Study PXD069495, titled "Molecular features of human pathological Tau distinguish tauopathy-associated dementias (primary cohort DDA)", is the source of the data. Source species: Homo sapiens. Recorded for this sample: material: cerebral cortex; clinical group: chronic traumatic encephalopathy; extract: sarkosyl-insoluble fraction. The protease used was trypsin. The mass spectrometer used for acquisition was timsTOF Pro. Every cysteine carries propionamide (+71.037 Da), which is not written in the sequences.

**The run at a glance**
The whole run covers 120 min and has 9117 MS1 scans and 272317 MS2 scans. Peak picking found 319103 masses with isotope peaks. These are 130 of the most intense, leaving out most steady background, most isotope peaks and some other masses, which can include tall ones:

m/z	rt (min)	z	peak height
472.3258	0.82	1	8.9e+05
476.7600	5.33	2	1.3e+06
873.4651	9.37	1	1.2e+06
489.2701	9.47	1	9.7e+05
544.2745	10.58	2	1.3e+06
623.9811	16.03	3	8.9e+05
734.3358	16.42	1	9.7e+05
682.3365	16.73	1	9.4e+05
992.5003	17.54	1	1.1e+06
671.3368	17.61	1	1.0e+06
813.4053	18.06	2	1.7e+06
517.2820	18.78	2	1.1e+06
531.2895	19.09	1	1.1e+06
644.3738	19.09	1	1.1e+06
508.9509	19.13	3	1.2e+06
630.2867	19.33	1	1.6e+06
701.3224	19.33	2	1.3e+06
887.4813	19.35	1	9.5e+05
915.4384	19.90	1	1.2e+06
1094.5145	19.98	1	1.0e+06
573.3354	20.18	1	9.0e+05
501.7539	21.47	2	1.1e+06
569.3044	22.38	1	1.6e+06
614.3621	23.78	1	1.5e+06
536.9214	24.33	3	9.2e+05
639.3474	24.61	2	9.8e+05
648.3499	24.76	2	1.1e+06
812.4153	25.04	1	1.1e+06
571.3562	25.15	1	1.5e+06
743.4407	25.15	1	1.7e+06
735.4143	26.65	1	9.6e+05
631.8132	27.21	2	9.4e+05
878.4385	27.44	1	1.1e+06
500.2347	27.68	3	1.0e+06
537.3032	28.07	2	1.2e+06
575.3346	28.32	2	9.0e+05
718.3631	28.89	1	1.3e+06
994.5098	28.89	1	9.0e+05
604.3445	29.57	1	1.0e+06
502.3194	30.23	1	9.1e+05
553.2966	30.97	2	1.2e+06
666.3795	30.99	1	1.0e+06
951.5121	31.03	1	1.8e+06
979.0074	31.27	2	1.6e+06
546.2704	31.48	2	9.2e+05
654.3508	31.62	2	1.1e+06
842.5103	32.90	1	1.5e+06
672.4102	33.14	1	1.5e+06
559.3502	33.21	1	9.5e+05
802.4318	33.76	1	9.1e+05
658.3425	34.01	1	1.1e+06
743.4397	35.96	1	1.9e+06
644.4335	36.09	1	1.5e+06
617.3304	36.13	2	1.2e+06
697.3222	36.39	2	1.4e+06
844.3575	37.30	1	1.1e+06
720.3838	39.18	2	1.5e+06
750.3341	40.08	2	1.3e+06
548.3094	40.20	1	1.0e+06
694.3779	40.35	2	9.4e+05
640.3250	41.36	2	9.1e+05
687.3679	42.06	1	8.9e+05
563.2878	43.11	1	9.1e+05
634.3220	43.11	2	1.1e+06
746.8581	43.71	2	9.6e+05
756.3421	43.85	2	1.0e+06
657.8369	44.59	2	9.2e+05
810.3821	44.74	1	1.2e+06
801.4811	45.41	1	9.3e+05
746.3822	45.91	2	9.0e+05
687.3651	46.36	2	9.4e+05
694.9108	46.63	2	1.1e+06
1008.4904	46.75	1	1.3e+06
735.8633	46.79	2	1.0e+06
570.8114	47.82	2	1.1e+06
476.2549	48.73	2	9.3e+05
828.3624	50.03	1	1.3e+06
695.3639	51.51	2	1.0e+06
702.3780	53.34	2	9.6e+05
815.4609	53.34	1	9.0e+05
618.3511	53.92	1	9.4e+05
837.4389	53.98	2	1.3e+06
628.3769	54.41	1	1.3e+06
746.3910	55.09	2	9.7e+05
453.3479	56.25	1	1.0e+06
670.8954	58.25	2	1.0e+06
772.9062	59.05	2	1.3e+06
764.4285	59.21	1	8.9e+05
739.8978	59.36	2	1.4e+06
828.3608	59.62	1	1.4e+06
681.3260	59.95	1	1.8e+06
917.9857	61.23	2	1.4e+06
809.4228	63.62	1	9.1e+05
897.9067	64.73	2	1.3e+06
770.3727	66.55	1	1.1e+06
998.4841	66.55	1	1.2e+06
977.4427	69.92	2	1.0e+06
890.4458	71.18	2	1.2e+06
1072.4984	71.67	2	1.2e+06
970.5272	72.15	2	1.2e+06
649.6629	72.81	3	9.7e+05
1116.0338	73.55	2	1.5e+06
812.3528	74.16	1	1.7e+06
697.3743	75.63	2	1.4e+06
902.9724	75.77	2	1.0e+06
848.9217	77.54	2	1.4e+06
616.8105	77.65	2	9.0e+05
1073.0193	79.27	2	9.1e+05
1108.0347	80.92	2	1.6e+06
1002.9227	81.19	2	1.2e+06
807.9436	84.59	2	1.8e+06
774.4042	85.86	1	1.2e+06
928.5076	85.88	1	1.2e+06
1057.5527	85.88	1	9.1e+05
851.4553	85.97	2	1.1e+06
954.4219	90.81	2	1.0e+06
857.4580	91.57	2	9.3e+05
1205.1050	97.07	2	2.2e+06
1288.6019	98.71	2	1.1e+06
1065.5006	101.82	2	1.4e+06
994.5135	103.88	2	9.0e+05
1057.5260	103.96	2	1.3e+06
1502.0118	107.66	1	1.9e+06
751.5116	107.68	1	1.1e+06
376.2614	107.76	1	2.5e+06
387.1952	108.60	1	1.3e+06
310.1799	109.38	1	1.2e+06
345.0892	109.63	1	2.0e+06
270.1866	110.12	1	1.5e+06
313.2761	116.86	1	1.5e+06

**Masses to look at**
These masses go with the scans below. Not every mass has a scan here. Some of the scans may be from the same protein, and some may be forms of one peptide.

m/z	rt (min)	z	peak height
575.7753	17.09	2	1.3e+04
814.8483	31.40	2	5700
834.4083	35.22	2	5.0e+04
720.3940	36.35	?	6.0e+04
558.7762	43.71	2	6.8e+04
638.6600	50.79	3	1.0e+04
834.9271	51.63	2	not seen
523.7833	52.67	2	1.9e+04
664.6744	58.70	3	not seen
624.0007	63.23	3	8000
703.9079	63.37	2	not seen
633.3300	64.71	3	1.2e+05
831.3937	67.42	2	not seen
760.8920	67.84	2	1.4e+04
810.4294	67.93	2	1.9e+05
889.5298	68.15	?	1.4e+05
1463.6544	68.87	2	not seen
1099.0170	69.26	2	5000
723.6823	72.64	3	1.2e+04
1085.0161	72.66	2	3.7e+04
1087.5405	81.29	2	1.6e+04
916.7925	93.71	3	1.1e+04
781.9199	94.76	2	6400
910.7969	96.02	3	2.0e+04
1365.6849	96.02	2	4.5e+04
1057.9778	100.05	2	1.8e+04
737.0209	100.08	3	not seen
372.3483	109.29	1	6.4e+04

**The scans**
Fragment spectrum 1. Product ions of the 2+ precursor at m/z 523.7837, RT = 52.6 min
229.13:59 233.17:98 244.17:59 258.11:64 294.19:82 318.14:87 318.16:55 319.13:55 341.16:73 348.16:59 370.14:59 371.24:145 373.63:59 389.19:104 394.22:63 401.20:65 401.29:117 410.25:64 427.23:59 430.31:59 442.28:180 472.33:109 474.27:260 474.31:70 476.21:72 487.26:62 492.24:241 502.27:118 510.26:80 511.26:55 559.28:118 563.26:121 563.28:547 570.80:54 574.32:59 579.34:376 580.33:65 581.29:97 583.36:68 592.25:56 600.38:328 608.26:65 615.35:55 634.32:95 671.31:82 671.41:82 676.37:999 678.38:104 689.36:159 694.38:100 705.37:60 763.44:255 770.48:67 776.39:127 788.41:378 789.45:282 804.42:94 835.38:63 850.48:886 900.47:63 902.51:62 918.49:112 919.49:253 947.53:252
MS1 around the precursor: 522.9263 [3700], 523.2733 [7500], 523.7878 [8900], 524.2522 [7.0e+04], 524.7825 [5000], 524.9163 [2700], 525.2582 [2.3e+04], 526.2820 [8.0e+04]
Matched peaks: nothing assigned
Best match: none found

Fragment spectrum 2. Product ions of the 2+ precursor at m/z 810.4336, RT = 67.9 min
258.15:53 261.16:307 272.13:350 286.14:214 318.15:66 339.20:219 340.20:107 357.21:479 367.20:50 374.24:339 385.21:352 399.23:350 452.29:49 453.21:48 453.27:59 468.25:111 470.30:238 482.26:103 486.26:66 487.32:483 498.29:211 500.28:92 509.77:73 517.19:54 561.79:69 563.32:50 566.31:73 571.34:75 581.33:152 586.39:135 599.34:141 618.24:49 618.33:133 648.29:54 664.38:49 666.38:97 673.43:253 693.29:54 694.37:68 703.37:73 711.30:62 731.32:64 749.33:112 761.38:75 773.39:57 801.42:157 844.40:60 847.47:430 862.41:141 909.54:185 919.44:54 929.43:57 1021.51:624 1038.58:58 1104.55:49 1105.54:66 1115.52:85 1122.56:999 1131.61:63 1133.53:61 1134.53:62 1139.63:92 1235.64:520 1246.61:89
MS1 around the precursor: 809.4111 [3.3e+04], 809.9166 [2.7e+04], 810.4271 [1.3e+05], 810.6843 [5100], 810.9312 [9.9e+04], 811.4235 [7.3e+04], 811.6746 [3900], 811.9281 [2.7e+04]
Matched peaks: 261.16 y_2, 374.24 y_3, 487.32 y_4, 586.39 y_5, 673.43 y_6, 847.47 y_7, 1021.51 y_8, 1122.56 y_9, 561.79 y_9 2+, 1235.64 y_10, 618.33 y_10 2+, 703.37 y_12 2+, 272.13 b_3, 385.21 b_4, 498.29 b_5, 599.34 b_6, 773.39 b_7, 1133.53 b_10, 1246.61 b_11, 357.21 y_3-NH3, 470.30 y_4-NH3, 1104.55 y_9-H2O, 1105.54 y_9-NH3, 694.37 y_12-H2O 2+, 367.20 b_4-H2O, 581.33 b_6-H2O, 929.43 b_8-H2O, 1115.52 b_10-H2O, 571.34 a_6, 801.42 p-H2O 2+, 286.14 internal-DGL, 399.23 internal-DGLL, 1134.53 b_10 13C
Best match: VDGLLTCCSVLINK 99%
Source protein: N(G),N(G)-dimethylarginine dimethylaminohydrolase 1 (DDAH1, O94760)

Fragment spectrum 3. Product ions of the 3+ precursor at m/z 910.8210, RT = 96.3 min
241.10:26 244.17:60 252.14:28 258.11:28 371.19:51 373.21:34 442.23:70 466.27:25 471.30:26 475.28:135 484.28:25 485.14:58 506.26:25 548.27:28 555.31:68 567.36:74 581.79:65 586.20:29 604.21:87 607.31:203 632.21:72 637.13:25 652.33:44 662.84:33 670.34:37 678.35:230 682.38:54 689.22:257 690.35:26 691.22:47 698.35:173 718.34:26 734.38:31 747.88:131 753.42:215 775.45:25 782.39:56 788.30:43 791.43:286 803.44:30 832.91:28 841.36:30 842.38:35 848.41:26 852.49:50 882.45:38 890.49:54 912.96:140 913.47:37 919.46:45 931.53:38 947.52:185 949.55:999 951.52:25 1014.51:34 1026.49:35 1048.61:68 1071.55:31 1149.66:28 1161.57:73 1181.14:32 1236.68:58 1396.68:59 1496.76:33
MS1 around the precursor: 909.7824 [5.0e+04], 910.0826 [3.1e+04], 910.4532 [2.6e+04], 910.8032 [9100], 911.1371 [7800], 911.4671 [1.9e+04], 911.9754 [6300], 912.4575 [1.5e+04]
Matched peaks: 567.36 y_5, 682.38 y_6, 753.42 y_7, 852.49 y_8, 949.55 y_9, 475.28 y_9 2+, 1048.61 y_10, 1149.66 y_11, 1236.68 y_12, 258.11 b_3, 371.19 b_4, 484.28 b_5, 555.31 b_6, 670.34 b_7, 1161.57 b_11, 662.84 b_12 2+, 698.35 b_13 2+, 747.88 b_14 2+, 931.53 y_9-H2O, 466.27 b_5-H2O, 652.33 b_7-H2O, 782.39 b_15-H2O 2+, 832.91 b_16-H2O 2+, 882.45 b_17-H2O 2+
Best match: GAEILADTFKDYAVSTVPVADGLHLK 99%
Source protein: N(G),N(G)-dimethylarginine dimethylaminohydrolase 1 (DDAH1, O94760)

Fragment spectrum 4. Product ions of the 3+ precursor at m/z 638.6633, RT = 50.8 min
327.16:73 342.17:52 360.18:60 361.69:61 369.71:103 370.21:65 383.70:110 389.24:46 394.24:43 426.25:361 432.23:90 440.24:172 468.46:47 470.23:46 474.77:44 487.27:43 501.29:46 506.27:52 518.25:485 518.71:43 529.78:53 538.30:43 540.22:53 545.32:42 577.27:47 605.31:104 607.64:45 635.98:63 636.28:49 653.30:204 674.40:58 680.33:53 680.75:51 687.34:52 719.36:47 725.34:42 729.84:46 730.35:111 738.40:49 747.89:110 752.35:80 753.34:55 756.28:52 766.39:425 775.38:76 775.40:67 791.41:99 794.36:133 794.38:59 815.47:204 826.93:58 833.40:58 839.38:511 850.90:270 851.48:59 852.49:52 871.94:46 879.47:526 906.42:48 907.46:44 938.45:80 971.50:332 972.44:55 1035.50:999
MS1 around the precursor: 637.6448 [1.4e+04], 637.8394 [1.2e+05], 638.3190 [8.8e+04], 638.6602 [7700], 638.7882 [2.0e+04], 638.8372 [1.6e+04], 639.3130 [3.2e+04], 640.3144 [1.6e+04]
Matched peaks: 389.24 y_3, 605.31 y_5, 752.35 y_6, 839.38 y_7, 938.45 y_8, 1035.50 y_9, 518.25 y_9 2+, 653.30 b_5, 327.16 b_5 2+, 766.39 b_6, 383.70 b_6 2+, 879.47 b_7, 440.24 b_7 2+, 538.30 b_9 2+, 775.38 y_7-CH4SO, 971.50 y_9-CH4SO, 636.28 b_5-NH3, 529.78 b_9-NH3 2+, 738.40 a_6, 851.48 a_7
Best match: [Formyl]-LKDHMLIPVSM[Oxidation]SELEK 60% or something else 40%
Source protein: N(G),N(G)-dimethylarginine dimethylaminohydrolase 1 (DDAH1, O94760), if the peptide is right

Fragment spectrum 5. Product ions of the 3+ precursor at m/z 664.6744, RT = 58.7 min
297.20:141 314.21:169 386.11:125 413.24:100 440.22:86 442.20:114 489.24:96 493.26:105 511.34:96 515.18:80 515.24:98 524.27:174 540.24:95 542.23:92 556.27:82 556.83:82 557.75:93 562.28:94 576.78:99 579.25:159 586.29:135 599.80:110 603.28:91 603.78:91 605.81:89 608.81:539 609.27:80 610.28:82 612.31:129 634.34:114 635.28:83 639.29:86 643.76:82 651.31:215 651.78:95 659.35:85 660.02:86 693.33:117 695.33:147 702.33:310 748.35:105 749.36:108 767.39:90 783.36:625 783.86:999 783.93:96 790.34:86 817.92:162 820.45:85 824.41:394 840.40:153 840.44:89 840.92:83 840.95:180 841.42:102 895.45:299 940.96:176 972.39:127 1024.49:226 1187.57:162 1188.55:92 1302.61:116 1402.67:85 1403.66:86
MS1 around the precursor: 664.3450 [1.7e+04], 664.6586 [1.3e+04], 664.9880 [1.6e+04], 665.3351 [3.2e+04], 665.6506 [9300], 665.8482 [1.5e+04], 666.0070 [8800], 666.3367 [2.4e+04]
Matched peaks: 524.27 y_4, 639.29 y_5, 767.39 y_6, 824.41 y_7, 895.45 y_8, 1024.49 y_9, 1187.57 y_10, 651.31 y_11 2+, 1402.67 y_12, 783.36 y_13 2+, 314.21 b_3, 693.33 y_12-NH3 2+, 783.86 b_14-NH3 2+, 1403.66 y_12 13C
Best match: ISLIYTNYEAGKDDYVK 99%
Source protein: Glutathione S-transferase P (GSTP1, P09211)

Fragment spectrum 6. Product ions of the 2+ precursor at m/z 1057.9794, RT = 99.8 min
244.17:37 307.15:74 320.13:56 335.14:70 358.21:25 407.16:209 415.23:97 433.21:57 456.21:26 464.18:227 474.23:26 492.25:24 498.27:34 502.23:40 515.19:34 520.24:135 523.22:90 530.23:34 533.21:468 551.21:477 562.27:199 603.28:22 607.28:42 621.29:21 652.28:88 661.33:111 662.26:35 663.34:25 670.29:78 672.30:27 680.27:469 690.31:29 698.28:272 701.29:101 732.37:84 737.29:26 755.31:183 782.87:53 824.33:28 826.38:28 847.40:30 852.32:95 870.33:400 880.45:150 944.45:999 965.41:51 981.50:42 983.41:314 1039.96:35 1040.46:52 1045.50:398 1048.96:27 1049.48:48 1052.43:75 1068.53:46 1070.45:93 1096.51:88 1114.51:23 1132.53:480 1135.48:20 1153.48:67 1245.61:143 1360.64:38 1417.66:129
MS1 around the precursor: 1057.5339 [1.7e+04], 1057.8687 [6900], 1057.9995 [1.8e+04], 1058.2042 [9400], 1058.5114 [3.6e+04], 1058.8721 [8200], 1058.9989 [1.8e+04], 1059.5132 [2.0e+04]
Matched peaks: nothing assigned
Best match: no confident match

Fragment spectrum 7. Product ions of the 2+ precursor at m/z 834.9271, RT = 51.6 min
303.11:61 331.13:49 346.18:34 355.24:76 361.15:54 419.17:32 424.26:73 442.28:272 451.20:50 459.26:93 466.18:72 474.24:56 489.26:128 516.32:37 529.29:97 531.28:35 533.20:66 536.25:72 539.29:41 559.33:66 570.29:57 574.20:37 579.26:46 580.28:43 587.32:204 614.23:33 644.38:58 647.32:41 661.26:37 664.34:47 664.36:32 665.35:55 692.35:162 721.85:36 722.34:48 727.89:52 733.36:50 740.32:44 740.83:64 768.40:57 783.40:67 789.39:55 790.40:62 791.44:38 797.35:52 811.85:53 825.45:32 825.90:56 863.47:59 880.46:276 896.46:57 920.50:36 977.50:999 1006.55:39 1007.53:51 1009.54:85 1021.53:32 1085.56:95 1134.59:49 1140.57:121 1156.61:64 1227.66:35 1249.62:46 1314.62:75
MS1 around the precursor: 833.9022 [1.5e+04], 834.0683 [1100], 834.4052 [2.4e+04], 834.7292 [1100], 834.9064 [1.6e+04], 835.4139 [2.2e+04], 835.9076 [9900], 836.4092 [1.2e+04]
Matched peaks: 442.28 y_4, 783.40 y_7, 880.46 y_8, 977.50 y_9, 489.26 y_9 2+, 1140.57 y_10, 1314.62 y_11, 721.85 y_12 2+, 355.24 b_3, 529.29 b_4, 692.35 b_5, 789.39 b_6, 539.29 y_5-H2O, 303.11 internal-QC, 466.18 internal-QCY, 579.26 internal-LQCY, 722.34 y_12 2+ 13C
Best match: LLQCYPPPEDPAVR 99%
Source protein: Isoform 2 of AP-2 complex subunit alpha-2 (AP2A2, O94973-2) (or a close relative)
Apparently also in the isolation window: AMSQDGASQFQEVIR/2 at m/z 833.90, with 516.32 y_4, 533.20 b_5, 644.38 y_5, 661.26 b_7, 791.44 y_6, 1134.59 y_10, 1249.62 y_11

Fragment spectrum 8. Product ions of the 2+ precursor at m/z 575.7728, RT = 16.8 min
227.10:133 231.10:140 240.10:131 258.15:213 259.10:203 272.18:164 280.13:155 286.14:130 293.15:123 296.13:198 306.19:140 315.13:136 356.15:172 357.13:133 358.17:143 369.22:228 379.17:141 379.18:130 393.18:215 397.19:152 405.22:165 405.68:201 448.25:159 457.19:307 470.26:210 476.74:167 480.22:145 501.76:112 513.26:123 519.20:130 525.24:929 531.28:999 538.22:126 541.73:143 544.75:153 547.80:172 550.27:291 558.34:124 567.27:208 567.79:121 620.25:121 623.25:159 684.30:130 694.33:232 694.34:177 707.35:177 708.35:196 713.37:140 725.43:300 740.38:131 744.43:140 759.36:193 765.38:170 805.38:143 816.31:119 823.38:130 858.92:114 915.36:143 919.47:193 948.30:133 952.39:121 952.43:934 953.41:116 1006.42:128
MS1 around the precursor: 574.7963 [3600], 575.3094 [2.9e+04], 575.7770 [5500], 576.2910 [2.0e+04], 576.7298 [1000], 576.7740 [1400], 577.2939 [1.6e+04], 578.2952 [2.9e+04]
Matched peaks: 531.28 y_5, 694.34 y_6, 823.38 y_7, 952.43 y_8, 525.24 y_9 2+, 457.19 b_4, 620.25 b_5, 513.26 y_5-H2O, 805.38 y_7-H2O
Best match: TPEEYPESAK 99%
Source protein: N(G),N(G)-dimethylarginine dimethylaminohydrolase 1 (DDAH1, O94760)

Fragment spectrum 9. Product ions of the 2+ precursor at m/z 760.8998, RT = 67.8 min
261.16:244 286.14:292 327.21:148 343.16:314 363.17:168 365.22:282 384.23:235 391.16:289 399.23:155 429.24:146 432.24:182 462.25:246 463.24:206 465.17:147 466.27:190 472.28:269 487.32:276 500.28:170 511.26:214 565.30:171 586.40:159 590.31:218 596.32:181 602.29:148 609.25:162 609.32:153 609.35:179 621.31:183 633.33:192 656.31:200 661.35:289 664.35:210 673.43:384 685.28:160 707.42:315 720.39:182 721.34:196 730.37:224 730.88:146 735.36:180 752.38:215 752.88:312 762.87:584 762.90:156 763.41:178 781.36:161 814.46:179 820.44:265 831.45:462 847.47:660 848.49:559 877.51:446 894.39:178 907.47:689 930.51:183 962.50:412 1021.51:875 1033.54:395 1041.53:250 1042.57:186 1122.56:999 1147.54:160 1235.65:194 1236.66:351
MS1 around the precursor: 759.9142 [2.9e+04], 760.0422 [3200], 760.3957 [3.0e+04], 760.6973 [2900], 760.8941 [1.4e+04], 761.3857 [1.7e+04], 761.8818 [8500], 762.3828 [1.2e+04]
Against scan 2, this peptide measures about 99.07 Da lighter. Recurring here: scan 2's y_2, y_4, y_5, y_6, y_7, y_8, y_9 and y_10. Moved by the same mass: scan 2's b_4 to 286.14 (b_3 here), b_11 to 1147.54 (b_10 here).
Matched peaks: 261.16 y_2, 487.32 y_4, 586.40 y_5, 673.43 y_6, 847.47 y_7, 1021.51 y_8, 511.26 y_8 2+, 1122.56 y_9, 1235.65 y_10, 286.14 b_3, 1147.54 b_10, 609.32 y_10-H2O 2+, 656.31 b_6-H2O, 752.38 p-NH3 2+, 752.88 p-NH3 2+ 13C
Best match: DGLLTCCSVLINK 99%
Source protein: N(G),N(G)-dimethylarginine dimethylaminohydrolase 1 (DDAH1, O94760)

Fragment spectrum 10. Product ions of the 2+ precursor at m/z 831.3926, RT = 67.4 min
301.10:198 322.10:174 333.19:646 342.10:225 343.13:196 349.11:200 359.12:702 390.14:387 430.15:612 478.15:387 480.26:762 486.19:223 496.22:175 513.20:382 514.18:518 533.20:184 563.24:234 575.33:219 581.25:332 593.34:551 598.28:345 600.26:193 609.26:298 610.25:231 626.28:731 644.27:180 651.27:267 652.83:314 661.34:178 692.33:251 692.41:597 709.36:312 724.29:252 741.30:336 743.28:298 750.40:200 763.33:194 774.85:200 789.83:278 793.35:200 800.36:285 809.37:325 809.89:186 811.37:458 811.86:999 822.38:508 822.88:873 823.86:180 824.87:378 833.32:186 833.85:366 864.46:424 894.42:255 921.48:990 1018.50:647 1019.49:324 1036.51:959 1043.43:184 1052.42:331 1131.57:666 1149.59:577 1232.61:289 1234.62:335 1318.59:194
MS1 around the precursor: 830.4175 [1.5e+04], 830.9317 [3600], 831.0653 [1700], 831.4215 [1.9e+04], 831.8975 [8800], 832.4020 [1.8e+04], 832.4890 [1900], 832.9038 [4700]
Matched peaks: 333.19 y_3, 480.26 y_4, 593.34 y_5, 692.41 y_6, 864.46 y_8, 921.48 y_9, 1036.51 y_10, 1149.59 y_11, 1232.61 y_12, 709.36 y_14 2+, 359.12 b_3, 430.15 b_4, 513.20 b_5, 626.28 b_6, 741.30 b_7, 575.33 y_5-H2O, 1018.50 y_10-H2O, 1019.49 y_10-NH3, 1131.57 y_11-H2O, 342.10 b_3-NH3, 609.26 b_6-NH3, 724.29 b_7-NH3, 1052.42 b_11-NH3, 598.28 a_6, 822.38 p-H2O 2+, 822.88 p-NH3 2+
Best match: DENAT[Dehydrated]LDGGDVLFTGR 75% or DENATLD[Dehydrated]GGDVLFTGR 15% or something else 10%
These differ only in where the modification sits.
Source protein: N(G),N(G)-dimethylarginine dimethylaminohydrolase 1 (DDAH1, O94760)

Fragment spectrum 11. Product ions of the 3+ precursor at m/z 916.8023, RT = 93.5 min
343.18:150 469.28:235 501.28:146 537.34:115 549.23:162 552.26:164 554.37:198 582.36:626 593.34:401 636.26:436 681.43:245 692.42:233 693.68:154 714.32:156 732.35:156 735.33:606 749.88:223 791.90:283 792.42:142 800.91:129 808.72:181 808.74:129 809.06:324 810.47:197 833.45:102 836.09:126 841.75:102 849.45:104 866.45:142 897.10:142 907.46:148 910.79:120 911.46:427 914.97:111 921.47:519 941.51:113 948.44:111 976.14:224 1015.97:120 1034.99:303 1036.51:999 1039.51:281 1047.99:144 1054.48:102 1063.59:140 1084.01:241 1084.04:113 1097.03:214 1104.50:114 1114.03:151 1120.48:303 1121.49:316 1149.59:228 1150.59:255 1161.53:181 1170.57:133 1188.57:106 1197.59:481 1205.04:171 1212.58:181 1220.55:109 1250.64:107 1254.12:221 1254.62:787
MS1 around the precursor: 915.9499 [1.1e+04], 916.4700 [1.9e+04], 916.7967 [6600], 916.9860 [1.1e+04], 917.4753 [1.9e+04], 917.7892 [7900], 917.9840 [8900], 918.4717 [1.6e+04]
Matched peaks: 593.34 y_5, 692.42 y_6, 921.47 y_9, 1036.51 y_10, 1149.59 y_11, 1250.64 y_12, 1084.01 y_20 2+, 1197.59 y_22 2+, 1254.12 y_23 2+, 469.28 b_4, 582.36 b_5, 681.43 b_6, 810.47 b_7, 941.51 b_8, 749.88 b_13 2+, 1188.57 y_22-H2O 2+, 791.90 b_14-NH3 2+, 554.37 a_5, 910.79 p-H2O 3+, 1150.59 y_11 13C
Best match: LQLNIVEMKDENATLDGGDVLFTGR 99%
Source protein: N(G),N(G)-dimethylarginine dimethylaminohydrolase 1 (DDAH1, O94760)
Apparently also in the isolation window: DPSIHSVNVFQGHTDTVTSAVFTVGDNVVSGSDDR/4 at m/z 915.69, with 549.23 y_5, 636.26 y_6, 735.33 y_7, 948.44 y_9, 1120.48 y_11

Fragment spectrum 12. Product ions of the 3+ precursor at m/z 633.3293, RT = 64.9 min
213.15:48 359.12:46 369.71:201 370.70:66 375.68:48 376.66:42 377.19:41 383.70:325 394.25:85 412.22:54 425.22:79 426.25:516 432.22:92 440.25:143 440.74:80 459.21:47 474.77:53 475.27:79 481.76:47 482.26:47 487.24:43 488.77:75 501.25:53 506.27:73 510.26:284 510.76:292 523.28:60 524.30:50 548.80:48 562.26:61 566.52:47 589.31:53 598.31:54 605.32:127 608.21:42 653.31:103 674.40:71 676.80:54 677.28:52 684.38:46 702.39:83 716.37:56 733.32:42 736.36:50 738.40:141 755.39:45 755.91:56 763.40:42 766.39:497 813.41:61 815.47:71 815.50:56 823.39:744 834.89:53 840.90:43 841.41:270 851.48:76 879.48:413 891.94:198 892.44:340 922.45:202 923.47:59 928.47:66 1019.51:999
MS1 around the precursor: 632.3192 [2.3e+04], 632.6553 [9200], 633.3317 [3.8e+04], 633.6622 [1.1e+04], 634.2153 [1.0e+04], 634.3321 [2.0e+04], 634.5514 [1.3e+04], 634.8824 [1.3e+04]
Matched peaks: 605.32 y_5, 736.36 y_6, 823.39 y_7, 922.45 y_8, 1019.51 y_9, 510.26 y_9 2+, 653.31 b_5, 766.39 b_6, 383.70 b_6 2+, 879.48 b_7, 440.25 b_7 2+, 488.77 b_8 2+, 755.39 b_13 2+, 501.25 y_4-NH3, 738.40 a_6, 851.48 a_7, 459.21 internal-SELE, 510.76 y_9 2+ 13C
Best match: [Formyl]-LKDHMLIPVSMSELEK 55% or something else 45%
Source protein: N(G),N(G)-dimethylarginine dimethylaminohydrolase 1 (DDAH1, O94760), if the peptide is right

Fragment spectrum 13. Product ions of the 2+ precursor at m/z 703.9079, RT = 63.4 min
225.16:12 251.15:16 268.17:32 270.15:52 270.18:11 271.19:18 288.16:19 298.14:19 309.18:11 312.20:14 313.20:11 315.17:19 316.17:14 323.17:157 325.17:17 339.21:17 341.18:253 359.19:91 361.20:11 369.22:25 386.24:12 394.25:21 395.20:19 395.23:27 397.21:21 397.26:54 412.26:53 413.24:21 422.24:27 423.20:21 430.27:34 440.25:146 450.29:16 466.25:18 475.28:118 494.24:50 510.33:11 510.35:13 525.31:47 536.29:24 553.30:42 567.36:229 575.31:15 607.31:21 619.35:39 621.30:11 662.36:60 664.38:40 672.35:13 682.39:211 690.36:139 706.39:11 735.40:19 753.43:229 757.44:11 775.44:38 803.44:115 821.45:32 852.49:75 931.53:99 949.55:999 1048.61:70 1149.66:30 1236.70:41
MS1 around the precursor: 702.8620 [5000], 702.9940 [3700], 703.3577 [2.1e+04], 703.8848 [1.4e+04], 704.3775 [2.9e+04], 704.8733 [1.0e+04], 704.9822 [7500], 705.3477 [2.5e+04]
Relative to scan 3, the neutral mass is about 1323.64 Da lighter. Shared peaks include scan 3's y_6, y_7, y_8, y_9, y_9 2+, y_10, y_11 and y_12.
Matched peaks: 397.26 y_3, 567.36 y_5, 682.39 y_6, 753.43 y_7, 852.49 y_8, 949.55 y_9, 475.28 y_9 2+, 1048.61 y_10, 1149.66 y_11, 1236.70 y_12, 359.19 b_4, 664.38 y_6-H2O, 931.53 y_9-H2O, 341.18 b_4-H2O, 440.25 b_5-H2O, 251.15 internal-LH, 268.17 internal-PVA, 288.16 internal-VST, 423.20 internal-DGLH, 553.30 internal-PVADGL
Best match: AVSTVPVADGLHLK 99%
Source protein: N(G),N(G)-dimethylarginine dimethylaminohydrolase 1 (DDAH1, O94760)

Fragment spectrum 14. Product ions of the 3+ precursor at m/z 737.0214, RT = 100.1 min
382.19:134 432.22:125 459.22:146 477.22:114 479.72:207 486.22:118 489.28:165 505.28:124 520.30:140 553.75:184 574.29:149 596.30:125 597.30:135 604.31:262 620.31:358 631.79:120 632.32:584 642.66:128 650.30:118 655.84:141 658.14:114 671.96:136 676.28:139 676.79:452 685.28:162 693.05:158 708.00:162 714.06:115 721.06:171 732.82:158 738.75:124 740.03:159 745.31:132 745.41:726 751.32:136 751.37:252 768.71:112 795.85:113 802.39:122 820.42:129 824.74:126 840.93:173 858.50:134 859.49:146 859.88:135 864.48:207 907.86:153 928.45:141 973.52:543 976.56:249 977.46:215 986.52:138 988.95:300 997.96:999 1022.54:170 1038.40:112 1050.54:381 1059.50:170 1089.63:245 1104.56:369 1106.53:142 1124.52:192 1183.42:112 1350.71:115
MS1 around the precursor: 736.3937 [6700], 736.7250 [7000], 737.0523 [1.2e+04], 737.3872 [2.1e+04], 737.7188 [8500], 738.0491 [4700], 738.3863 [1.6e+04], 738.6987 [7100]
Matched peaks: 632.32 y_5, 745.41 y_6, 973.52 y_8, 1104.56 y_9, 802.39 y_13 2+, 997.96 y_16 2+, 479.72 b_8 2+, 676.28 b_11 2+, 732.82 b_12 2+, 988.95 y_16-H2O 2+, 486.22 internal-EQVE
Best match: TIEDFHNTFMDLIEQVEK 90%
Source protein: Ubiquitin thioesterase OTUB1 (OTUB1, Q96FW1)

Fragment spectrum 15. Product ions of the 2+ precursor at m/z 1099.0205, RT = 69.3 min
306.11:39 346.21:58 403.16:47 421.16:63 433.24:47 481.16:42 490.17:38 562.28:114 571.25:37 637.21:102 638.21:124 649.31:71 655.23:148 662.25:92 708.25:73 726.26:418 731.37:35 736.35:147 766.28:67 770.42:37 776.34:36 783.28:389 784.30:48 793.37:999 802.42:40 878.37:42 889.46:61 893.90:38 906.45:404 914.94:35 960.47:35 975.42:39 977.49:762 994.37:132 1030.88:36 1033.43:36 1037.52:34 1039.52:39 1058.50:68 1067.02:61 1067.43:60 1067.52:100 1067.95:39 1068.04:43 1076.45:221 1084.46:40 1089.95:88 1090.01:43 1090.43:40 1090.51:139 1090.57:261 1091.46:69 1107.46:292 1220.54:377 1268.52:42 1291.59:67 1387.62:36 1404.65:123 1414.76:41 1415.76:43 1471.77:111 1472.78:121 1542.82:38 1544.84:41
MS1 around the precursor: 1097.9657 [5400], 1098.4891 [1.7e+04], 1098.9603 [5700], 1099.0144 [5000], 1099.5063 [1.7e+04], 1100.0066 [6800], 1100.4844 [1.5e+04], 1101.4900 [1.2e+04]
Matched peaks: 346.21 y_3, 433.24 y_4, 562.28 y_5, 649.31 y_6, 736.35 y_7, 793.37 y_8, 906.45 y_9, 977.49 y_10, 1090.57 y_11, 1414.76 y_14, 1471.77 y_15, 1542.82 y_16, 655.23 b_5, 726.26 b_6, 783.28 b_7, 994.37 b_9, 1107.46 b_10, 1220.54 b_11, 1291.59 b_12, 1404.65 b_13, 776.34 y_8-NH3, 960.47 y_10-NH3, 637.21 b_5-H2O, 708.25 b_6-H2O, 1090.43 b_10-NH3, 1090.01 p-H2O 2+, 1090.51 p-NH3 2+, 1415.76 y_14 13C, 1472.78 y_15 13C
Best match: [Formyl]-SFCSMAGPNLIAIGSSESAQK 80% or something else 20%
Source protein: N(G),N(G)-dimethylarginine dimethylaminohydrolase 1 (DDAH1, O94760), if the peptide is right

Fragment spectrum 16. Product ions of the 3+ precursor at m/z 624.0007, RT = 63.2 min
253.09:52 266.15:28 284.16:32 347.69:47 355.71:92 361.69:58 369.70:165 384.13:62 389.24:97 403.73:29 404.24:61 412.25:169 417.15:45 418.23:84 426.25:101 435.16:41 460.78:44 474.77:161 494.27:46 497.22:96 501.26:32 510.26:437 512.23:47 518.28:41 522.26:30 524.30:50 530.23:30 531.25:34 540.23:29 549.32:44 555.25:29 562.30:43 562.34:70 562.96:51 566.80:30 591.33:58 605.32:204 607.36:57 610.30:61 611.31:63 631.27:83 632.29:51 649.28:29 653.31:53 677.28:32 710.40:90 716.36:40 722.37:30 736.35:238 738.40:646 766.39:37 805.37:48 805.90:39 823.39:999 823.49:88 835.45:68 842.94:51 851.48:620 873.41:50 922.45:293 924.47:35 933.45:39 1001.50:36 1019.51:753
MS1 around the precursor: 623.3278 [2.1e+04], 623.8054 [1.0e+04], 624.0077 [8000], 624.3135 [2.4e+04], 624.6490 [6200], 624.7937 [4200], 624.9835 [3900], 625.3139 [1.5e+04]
Matched peaks: 389.24 y_3, 518.28 y_4, 605.32 y_5, 736.35 y_6, 823.39 y_7, 922.45 y_8, 1019.51 y_9, 510.26 y_9 2+, 566.80 y_10 2+, 494.27 b_4, 738.40 b_6, 369.70 b_6 2+, 851.48 b_7, 426.25 b_7 2+, 474.77 b_8 2+, 524.30 b_9 2+, 501.26 y_4-NH3, 805.37 y_7-H2O, 1001.50 y_9-H2O, 805.90 y_14-H2O 2+, 710.40 a_6, 823.49 a_7, 253.09 internal-DH, 266.15 internal-PVS-H2O, 284.16 internal-PVS, 384.13 internal-DHM, 435.16 internal-SMSE, 497.22 internal-DHML, 512.23 internal-KDHM, 631.27 internal-PVSMSE
Best match: LKDHMLIPVSMSELEK 99%
Source protein: N(G),N(G)-dimethylarginine dimethylaminohydrolase 1 (DDAH1, O94760)

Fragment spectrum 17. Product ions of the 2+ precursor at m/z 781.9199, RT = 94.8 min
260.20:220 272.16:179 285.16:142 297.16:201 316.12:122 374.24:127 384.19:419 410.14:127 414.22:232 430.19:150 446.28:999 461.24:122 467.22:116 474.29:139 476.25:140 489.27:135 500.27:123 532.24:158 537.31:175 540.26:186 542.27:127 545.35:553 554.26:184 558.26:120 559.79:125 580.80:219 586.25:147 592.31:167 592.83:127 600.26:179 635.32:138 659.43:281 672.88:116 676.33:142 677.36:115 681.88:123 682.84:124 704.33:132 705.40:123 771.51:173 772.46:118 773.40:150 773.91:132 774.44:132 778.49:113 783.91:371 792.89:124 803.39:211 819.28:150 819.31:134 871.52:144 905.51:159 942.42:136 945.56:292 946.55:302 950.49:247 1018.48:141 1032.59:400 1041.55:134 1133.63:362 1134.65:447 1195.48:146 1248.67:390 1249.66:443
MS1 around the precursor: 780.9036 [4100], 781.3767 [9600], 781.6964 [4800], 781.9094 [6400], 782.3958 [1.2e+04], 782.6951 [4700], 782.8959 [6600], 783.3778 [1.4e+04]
Matched peaks: 260.20 y_2, 446.28 y_3, 545.35 y_4, 771.51 y_6, 945.56 y_7, 1032.59 y_8, 1133.63 y_9, 1248.67 y_10, 430.19 b_5, 1018.48 b_10, 672.88 y_11-NH3 2+, 297.16 b_4-H2O, 600.26 b_7-H2O, 773.40 p-NH3 2+, 946.55 y_7 13C
Best match: SGGLDTSCILVWLK 99%
Source protein: Argininosuccinate synthase (ASS1, P00966)

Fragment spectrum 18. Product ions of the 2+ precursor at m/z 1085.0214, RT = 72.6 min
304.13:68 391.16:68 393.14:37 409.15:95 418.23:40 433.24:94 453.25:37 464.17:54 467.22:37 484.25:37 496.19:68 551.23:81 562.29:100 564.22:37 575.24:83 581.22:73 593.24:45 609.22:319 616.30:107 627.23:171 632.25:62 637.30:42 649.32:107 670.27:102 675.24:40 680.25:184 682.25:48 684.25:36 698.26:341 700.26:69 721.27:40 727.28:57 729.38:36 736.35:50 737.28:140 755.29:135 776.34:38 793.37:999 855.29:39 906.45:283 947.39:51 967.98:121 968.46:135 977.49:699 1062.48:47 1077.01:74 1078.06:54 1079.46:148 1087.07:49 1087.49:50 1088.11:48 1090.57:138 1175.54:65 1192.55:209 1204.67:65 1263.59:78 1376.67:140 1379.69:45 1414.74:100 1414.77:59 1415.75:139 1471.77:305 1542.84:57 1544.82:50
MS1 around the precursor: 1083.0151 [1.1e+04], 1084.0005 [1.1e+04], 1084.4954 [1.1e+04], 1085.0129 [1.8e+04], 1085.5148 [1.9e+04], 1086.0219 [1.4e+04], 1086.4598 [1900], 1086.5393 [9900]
Matched peaks: 433.24 y_4, 562.29 y_5, 649.32 y_6, 736.35 y_7, 793.37 y_8, 906.45 y_9, 977.49 y_10, 1090.57 y_11, 1414.74 y_14, 1471.77 y_15, 1542.84 y_16, 967.98 y_19 2+, 409.15 b_3, 496.19 b_4, 627.23 b_5, 698.26 b_6, 755.29 b_7, 1079.46 b_10, 1192.55 b_11, 1263.59 b_12, 1376.67 b_13, 776.34 y_8-NH3, 609.22 b_5-H2O, 680.25 b_6-H2O, 737.28 b_7-H2O, 1175.54 b_11-NH3, 670.27 a_6, 1415.75 y_14 13C
Best match: SFCSMAGPNLIAIGSSESAQK 99%
Source protein: N(G),N(G)-dimethylarginine dimethylaminohydrolase 1 (DDAH1, O94760)

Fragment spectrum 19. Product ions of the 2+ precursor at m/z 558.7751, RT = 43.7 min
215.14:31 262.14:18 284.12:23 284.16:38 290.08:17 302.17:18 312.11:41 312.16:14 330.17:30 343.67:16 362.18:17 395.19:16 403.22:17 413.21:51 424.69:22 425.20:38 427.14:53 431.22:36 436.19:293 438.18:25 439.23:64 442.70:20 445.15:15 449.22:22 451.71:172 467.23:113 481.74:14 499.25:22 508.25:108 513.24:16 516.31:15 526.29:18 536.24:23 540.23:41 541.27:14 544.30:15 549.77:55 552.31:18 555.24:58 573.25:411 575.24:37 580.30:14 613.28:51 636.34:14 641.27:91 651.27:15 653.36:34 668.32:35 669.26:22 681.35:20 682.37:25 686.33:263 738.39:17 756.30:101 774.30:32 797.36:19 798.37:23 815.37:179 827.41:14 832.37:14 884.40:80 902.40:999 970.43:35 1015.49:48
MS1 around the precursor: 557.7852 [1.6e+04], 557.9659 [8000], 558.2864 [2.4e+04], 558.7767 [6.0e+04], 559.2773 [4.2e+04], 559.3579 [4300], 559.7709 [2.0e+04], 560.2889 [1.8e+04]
Matched peaks: 262.14 y_2, 436.19 y_3, 439.23 b_3, 552.31 b_4, 681.35 b_5, 970.43 b_7, 395.19 y_6-NH3 2+, 653.36 a_5, 549.77 p-H2O 2+
Best match: FYKIECDK 90%
Source protein: Zinc finger protein 214 (ZNF214, Q9UL59)

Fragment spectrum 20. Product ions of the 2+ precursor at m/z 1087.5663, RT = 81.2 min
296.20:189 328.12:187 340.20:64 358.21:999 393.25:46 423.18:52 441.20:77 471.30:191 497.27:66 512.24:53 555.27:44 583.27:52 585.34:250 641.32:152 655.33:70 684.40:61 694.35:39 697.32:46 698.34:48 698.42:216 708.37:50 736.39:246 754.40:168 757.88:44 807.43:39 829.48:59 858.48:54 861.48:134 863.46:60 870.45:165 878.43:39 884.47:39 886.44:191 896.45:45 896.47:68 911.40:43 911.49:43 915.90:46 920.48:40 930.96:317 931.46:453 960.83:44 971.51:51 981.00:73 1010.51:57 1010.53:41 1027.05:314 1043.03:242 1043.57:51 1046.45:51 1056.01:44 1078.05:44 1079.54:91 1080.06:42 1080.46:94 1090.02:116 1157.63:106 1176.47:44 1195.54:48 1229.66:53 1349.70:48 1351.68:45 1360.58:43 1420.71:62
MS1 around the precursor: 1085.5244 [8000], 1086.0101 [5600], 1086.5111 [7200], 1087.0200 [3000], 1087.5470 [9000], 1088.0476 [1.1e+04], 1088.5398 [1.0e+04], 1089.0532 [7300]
Matched peaks: nothing assigned
Best match: no reliable match

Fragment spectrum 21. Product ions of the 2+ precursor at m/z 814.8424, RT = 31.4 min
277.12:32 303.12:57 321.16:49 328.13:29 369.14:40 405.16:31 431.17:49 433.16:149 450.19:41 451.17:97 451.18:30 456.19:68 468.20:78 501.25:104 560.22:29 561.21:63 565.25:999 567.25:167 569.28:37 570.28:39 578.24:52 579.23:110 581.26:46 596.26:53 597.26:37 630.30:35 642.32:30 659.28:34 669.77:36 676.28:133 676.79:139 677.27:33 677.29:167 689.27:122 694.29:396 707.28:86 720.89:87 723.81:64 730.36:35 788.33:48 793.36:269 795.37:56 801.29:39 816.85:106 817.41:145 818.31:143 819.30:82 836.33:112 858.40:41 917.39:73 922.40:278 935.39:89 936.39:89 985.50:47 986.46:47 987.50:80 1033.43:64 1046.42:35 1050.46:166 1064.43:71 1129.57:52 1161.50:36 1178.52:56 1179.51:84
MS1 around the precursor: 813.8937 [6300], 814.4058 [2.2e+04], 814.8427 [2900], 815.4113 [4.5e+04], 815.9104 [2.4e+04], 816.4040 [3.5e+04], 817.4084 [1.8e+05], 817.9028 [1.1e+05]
Matched peaks: 321.16 y_2, 468.20 y_3, 565.25 y_4, 694.29 y_5, 793.36 y_6, 922.40 y_7, 1050.46 y_8, 1178.52 y_9, 676.79 y_10 2+, 277.12 b_2, 451.17 b_3, 579.23 b_4, 707.28 b_5, 836.33 b_6, 935.39 b_7, 1064.43 b_8, 1161.50 b_9, 450.19 y_3-H2O, 501.25 y_4-CH4SO, 676.28 y_5-H2O, 677.27 y_5-NH3, 858.40 y_7-CH4SO, 986.46 y_8-CH4SO, 1033.43 y_8-NH3, 433.16 b_3-H2O, 561.21 b_4-H2O, 689.27 b_5-H2O, 818.31 b_6-H2O, 819.30 b_6-NH3, 917.39 b_7-H2O, 1046.42 b_8-H2O, 431.17 internal-CQQ, 560.22 internal-CQQE, 578.24 internal-FCQQ, 677.29 y_10 2+ 13C, 936.39 b_7 13C
Best match: EFCQQEVEPM[Oxidation]CK 99%
Source protein: Ubiquitin thioesterase OTUB1 (OTUB1, Q96FW1)

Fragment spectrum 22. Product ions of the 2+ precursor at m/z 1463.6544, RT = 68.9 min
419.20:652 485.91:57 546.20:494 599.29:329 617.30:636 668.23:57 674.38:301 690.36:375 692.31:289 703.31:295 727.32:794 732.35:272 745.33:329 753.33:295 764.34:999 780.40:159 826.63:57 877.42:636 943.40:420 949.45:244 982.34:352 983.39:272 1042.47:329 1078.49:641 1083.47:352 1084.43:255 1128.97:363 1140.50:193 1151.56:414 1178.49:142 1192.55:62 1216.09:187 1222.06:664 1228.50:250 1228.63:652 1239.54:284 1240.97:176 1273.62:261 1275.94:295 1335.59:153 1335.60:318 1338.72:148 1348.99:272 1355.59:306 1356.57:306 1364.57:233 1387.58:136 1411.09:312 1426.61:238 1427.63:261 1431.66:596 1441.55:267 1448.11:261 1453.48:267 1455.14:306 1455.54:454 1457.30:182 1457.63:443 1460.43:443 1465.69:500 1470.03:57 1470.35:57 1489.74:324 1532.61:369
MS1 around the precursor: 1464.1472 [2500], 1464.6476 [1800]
Matched peaks: 617.30 y_5, 764.34 y_6, 877.42 y_7, 1192.55 y_10, 1355.59 y_11, 727.32 b_7, 943.40 b_9, 1387.58 b_13, 599.29 y_5-H2O, 983.39 b_10-NH3, 1431.66 p-CH4SO 2+, 1455.14 p-NH3 2+
Best match: QEPLGSDSEGVNCLAYDEAIM[Oxidation]AQQDR 90%
Source protein: Ubiquitin thioesterase OTUB1 (OTUB1, Q96FW1)

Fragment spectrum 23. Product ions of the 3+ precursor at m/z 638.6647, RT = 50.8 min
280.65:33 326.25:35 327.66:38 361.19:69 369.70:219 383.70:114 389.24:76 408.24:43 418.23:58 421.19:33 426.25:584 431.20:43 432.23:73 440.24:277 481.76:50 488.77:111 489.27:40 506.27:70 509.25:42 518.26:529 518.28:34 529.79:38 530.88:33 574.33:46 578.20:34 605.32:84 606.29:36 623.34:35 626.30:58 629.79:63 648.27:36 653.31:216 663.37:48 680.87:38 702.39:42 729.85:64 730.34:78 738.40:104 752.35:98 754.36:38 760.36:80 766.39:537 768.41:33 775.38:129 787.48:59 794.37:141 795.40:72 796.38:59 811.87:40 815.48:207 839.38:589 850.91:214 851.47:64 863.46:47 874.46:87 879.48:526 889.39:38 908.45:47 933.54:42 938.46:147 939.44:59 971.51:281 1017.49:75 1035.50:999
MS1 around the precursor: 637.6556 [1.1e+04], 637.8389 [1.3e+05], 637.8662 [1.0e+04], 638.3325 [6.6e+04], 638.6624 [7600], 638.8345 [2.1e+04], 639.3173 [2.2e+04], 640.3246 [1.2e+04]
Against scan 16, the neutral mass is about 43.99 Da heavier. Recurring here: scan 16's y_3, y_4 and y_5.
Matched peaks: 389.24 y_3, 518.28 y_4, 605.32 y_5, 752.35 y_6, 839.38 y_7, 938.46 y_8, 1035.50 y_9, 518.26 y_9 2+, 653.31 b_5, 766.39 b_6, 383.70 b_6 2+, 879.48 b_7, 440.24 b_7 2+, 488.77 b_8 2+, 775.38 y_7-CH4SO, 874.46 y_8-CH4SO, 971.51 y_9-CH4SO, 1017.49 y_9-H2O, 509.25 y_9-H2O 2+, 529.79 b_9-NH3 2+, 738.40 a_6, 431.20 internal-PVSM[Oxidation]
Best match: [Formyl]-LKDHMLIPVSM[Oxidation]SELEK 70% or LK[Formyl]DHMLIPVSM[Oxidation]SELEK 5% or something else 25%
These differ only in where the modification sits.
Source protein: N(G),N(G)-dimethylarginine dimethylaminohydrolase 1 (DDAH1, O94760), if the peptide is right

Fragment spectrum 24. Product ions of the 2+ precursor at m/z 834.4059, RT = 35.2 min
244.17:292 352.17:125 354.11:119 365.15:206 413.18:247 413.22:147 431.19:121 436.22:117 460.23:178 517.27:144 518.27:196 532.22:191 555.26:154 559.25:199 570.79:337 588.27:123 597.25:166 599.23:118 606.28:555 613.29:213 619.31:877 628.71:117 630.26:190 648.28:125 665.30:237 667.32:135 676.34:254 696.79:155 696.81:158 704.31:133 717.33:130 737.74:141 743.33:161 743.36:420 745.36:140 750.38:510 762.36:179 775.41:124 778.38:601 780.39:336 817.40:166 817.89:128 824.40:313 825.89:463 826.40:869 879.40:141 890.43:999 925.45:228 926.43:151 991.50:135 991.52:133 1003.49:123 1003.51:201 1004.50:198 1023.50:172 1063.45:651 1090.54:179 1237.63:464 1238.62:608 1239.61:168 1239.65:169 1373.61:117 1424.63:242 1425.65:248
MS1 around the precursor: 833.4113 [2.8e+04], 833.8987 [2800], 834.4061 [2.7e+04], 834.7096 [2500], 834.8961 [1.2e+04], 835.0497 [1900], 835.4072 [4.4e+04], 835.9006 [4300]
Matched peaks: 244.17 y_2, 460.23 y_4, 517.27 y_5, 743.36 y_7, 890.43 y_8, 1003.51 y_9, 570.79 y_10 2+, 1237.63 y_11, 619.31 y_11 2+, 676.34 y_12 2+, 431.19 b_5, 665.30 b_7, 778.38 b_8, 925.45 b_9, 1424.63 b_14, 667.32 y_12-H2O 2+, 413.18 b_5-H2O, 648.28 b_7-NH3, 1004.50 b_10-H2O, 704.31 b_14-NH3 2+, 825.89 p-NH3 2+, 597.25 internal-PEGSEP, 826.40 p-NH3 2+ 13C, 1238.62 y_11 13C
Best match: GGTTNPHIFPEGSEPK 99%
Source protein: Ubiquitin thioesterase OTUB1 (OTUB1, Q96FW1)

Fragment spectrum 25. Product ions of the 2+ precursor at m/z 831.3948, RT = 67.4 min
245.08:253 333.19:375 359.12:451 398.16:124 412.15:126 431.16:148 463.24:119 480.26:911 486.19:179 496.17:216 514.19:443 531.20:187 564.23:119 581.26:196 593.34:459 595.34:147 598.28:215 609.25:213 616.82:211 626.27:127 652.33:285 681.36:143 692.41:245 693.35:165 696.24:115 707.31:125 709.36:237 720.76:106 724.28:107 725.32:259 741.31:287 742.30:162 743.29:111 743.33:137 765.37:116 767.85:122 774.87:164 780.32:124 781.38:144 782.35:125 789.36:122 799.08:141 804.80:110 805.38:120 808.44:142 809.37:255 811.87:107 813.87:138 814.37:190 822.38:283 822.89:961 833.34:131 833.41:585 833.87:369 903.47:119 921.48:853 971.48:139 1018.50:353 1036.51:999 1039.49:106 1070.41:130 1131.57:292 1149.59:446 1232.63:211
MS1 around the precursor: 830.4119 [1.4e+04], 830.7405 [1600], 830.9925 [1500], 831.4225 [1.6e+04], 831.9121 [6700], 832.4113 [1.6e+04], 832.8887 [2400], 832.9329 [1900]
Against scan 11, the neutral mass is about 1086.61 Da lighter. Shared peaks include that scan's y_5, y_6, y_9, y_10 and y_11.
Matched peaks: 333.19 y_3, 480.26 y_4, 593.34 y_5, 692.41 y_6, 921.48 y_9, 1036.51 y_10, 1149.59 y_11, 1232.63 y_12, 616.82 y_12 2+, 652.33 y_13 2+, 709.36 y_14 2+, 245.08 b_2, 359.12 b_3, 626.27 b_6, 741.31 b_7, 463.24 y_4-NH3, 903.47 y_9-H2O, 1018.50 y_10-H2O, 1131.57 y_11-H2O, 765.37 y_15-NH3 2+, 412.15 b_4-H2O, 496.17 b_5-NH3, 609.25 b_6-NH3, 724.28 b_7-NH3, 780.32 b_8-H2O, 598.28 a_6, 822.38 p-H2O 2+, 822.89 p-NH3 2+
Best match: DENAT[Dehydrated]LDGGDVLFTGR 80% or DENATLD[Dehydrated]GGDVLFTGR 5%
These differ only in where the modification sits.
Source protein: N(G),N(G)-dimethylarginine dimethylaminohydrolase 1 (DDAH1, O94760)

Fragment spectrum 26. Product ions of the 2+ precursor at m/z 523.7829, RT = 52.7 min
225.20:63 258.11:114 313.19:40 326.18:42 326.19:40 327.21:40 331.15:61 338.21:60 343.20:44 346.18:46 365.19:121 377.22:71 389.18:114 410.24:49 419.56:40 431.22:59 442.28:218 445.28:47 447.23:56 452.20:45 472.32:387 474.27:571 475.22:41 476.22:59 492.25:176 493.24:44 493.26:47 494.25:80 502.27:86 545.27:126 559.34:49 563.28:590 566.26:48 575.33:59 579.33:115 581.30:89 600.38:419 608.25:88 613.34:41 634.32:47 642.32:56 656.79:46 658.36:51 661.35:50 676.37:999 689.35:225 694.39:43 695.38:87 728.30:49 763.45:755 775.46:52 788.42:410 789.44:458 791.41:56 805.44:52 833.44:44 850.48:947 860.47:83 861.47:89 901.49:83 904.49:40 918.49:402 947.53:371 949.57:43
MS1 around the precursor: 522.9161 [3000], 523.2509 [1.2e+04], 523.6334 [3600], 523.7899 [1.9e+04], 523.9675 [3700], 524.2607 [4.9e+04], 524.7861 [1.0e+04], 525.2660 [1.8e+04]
Matched peaks: nothing assigned
Best match: no peptide assigned

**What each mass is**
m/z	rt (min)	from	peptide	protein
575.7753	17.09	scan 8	TPEEYPESAK	DDAH1
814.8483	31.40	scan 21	EFCQQEVEPM[Oxidation]CK	OTUB1
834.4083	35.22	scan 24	GGTTNPHIFPEGSEPK	OTUB1
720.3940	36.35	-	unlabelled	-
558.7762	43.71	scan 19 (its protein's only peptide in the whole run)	FYKIECDK	ZNF214 (rests on one peptide)
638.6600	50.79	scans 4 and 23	[Formyl]-LKDHMLIPVSM[Oxidation]SELEK (uncertain)	DDAH1, if the peptide is right
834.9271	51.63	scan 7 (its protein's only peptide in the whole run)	LLQCYPPPEDPAVR	AP2A2 (or a close relative) (rests on one peptide)
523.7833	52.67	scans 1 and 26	unlabelled	-
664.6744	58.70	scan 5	ISLIYTNYEAGKDDYVK	GSTP1
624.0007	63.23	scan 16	LKDHMLIPVSMSELEK	DDAH1
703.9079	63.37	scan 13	AVSTVPVADGLHLK	DDAH1
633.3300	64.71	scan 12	[Formyl]-LKDHMLIPVSMSELEK (uncertain)	DDAH1, if the peptide is right
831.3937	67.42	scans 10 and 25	DENAT[Dehydrated]LDGGDVLFTGR (site uncertain)	DDAH1
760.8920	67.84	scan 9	DGLLTCCSVLINK	DDAH1
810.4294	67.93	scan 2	VDGLLTCCSVLINK	DDAH1
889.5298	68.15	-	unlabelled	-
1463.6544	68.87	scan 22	QEPLGSDSEGVNCLAYDEAIM[Oxidation]AQQDR	OTUB1
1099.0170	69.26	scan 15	[Formyl]-SFCSMAGPNLIAIGSSESAQK (uncertain)	DDAH1, if the peptide is right
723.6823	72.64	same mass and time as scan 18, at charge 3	SFCSMAGPNLIAIGSSESAQK	DDAH1
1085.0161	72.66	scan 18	SFCSMAGPNLIAIGSSESAQK	DDAH1
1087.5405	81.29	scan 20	unlabelled	-
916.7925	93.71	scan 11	LQLNIVEMKDENATLDGGDVLFTGR	DDAH1
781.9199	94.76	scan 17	SGGLDTSCILVWLK	ASS1
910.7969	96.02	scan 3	GAEILADTFKDYAVSTVPVADGLHLK	DDAH1
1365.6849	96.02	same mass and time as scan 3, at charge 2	GAEILADTFKDYAVSTVPVADGLHLK	DDAH1
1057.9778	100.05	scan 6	unlabelled	-
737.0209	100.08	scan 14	TIEDFHNTFMDLIEQVEK	OTUB1
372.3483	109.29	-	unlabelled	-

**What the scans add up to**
- Scans 2, 3, 8, 9, 10, 11, 13, 16, 18 and 25: 9 peptides of N(G),N(G)-dimethylarginine dimethylaminohydrolase 1 (DDAH1, O94760). These scans cover residues 112-136, 150-196, 238-247 and 252-281 of its 285 residues. Scans 4, 12, 15 and 23 may belong here too.
- Scans 14, 21, 22 and 24: 4 peptides of Ubiquitin thioesterase OTUB1 (OTUB1, Q96FW1). These scans cover residues 11-36, 134-151, 202-213 and 241-256 of its 271 residues.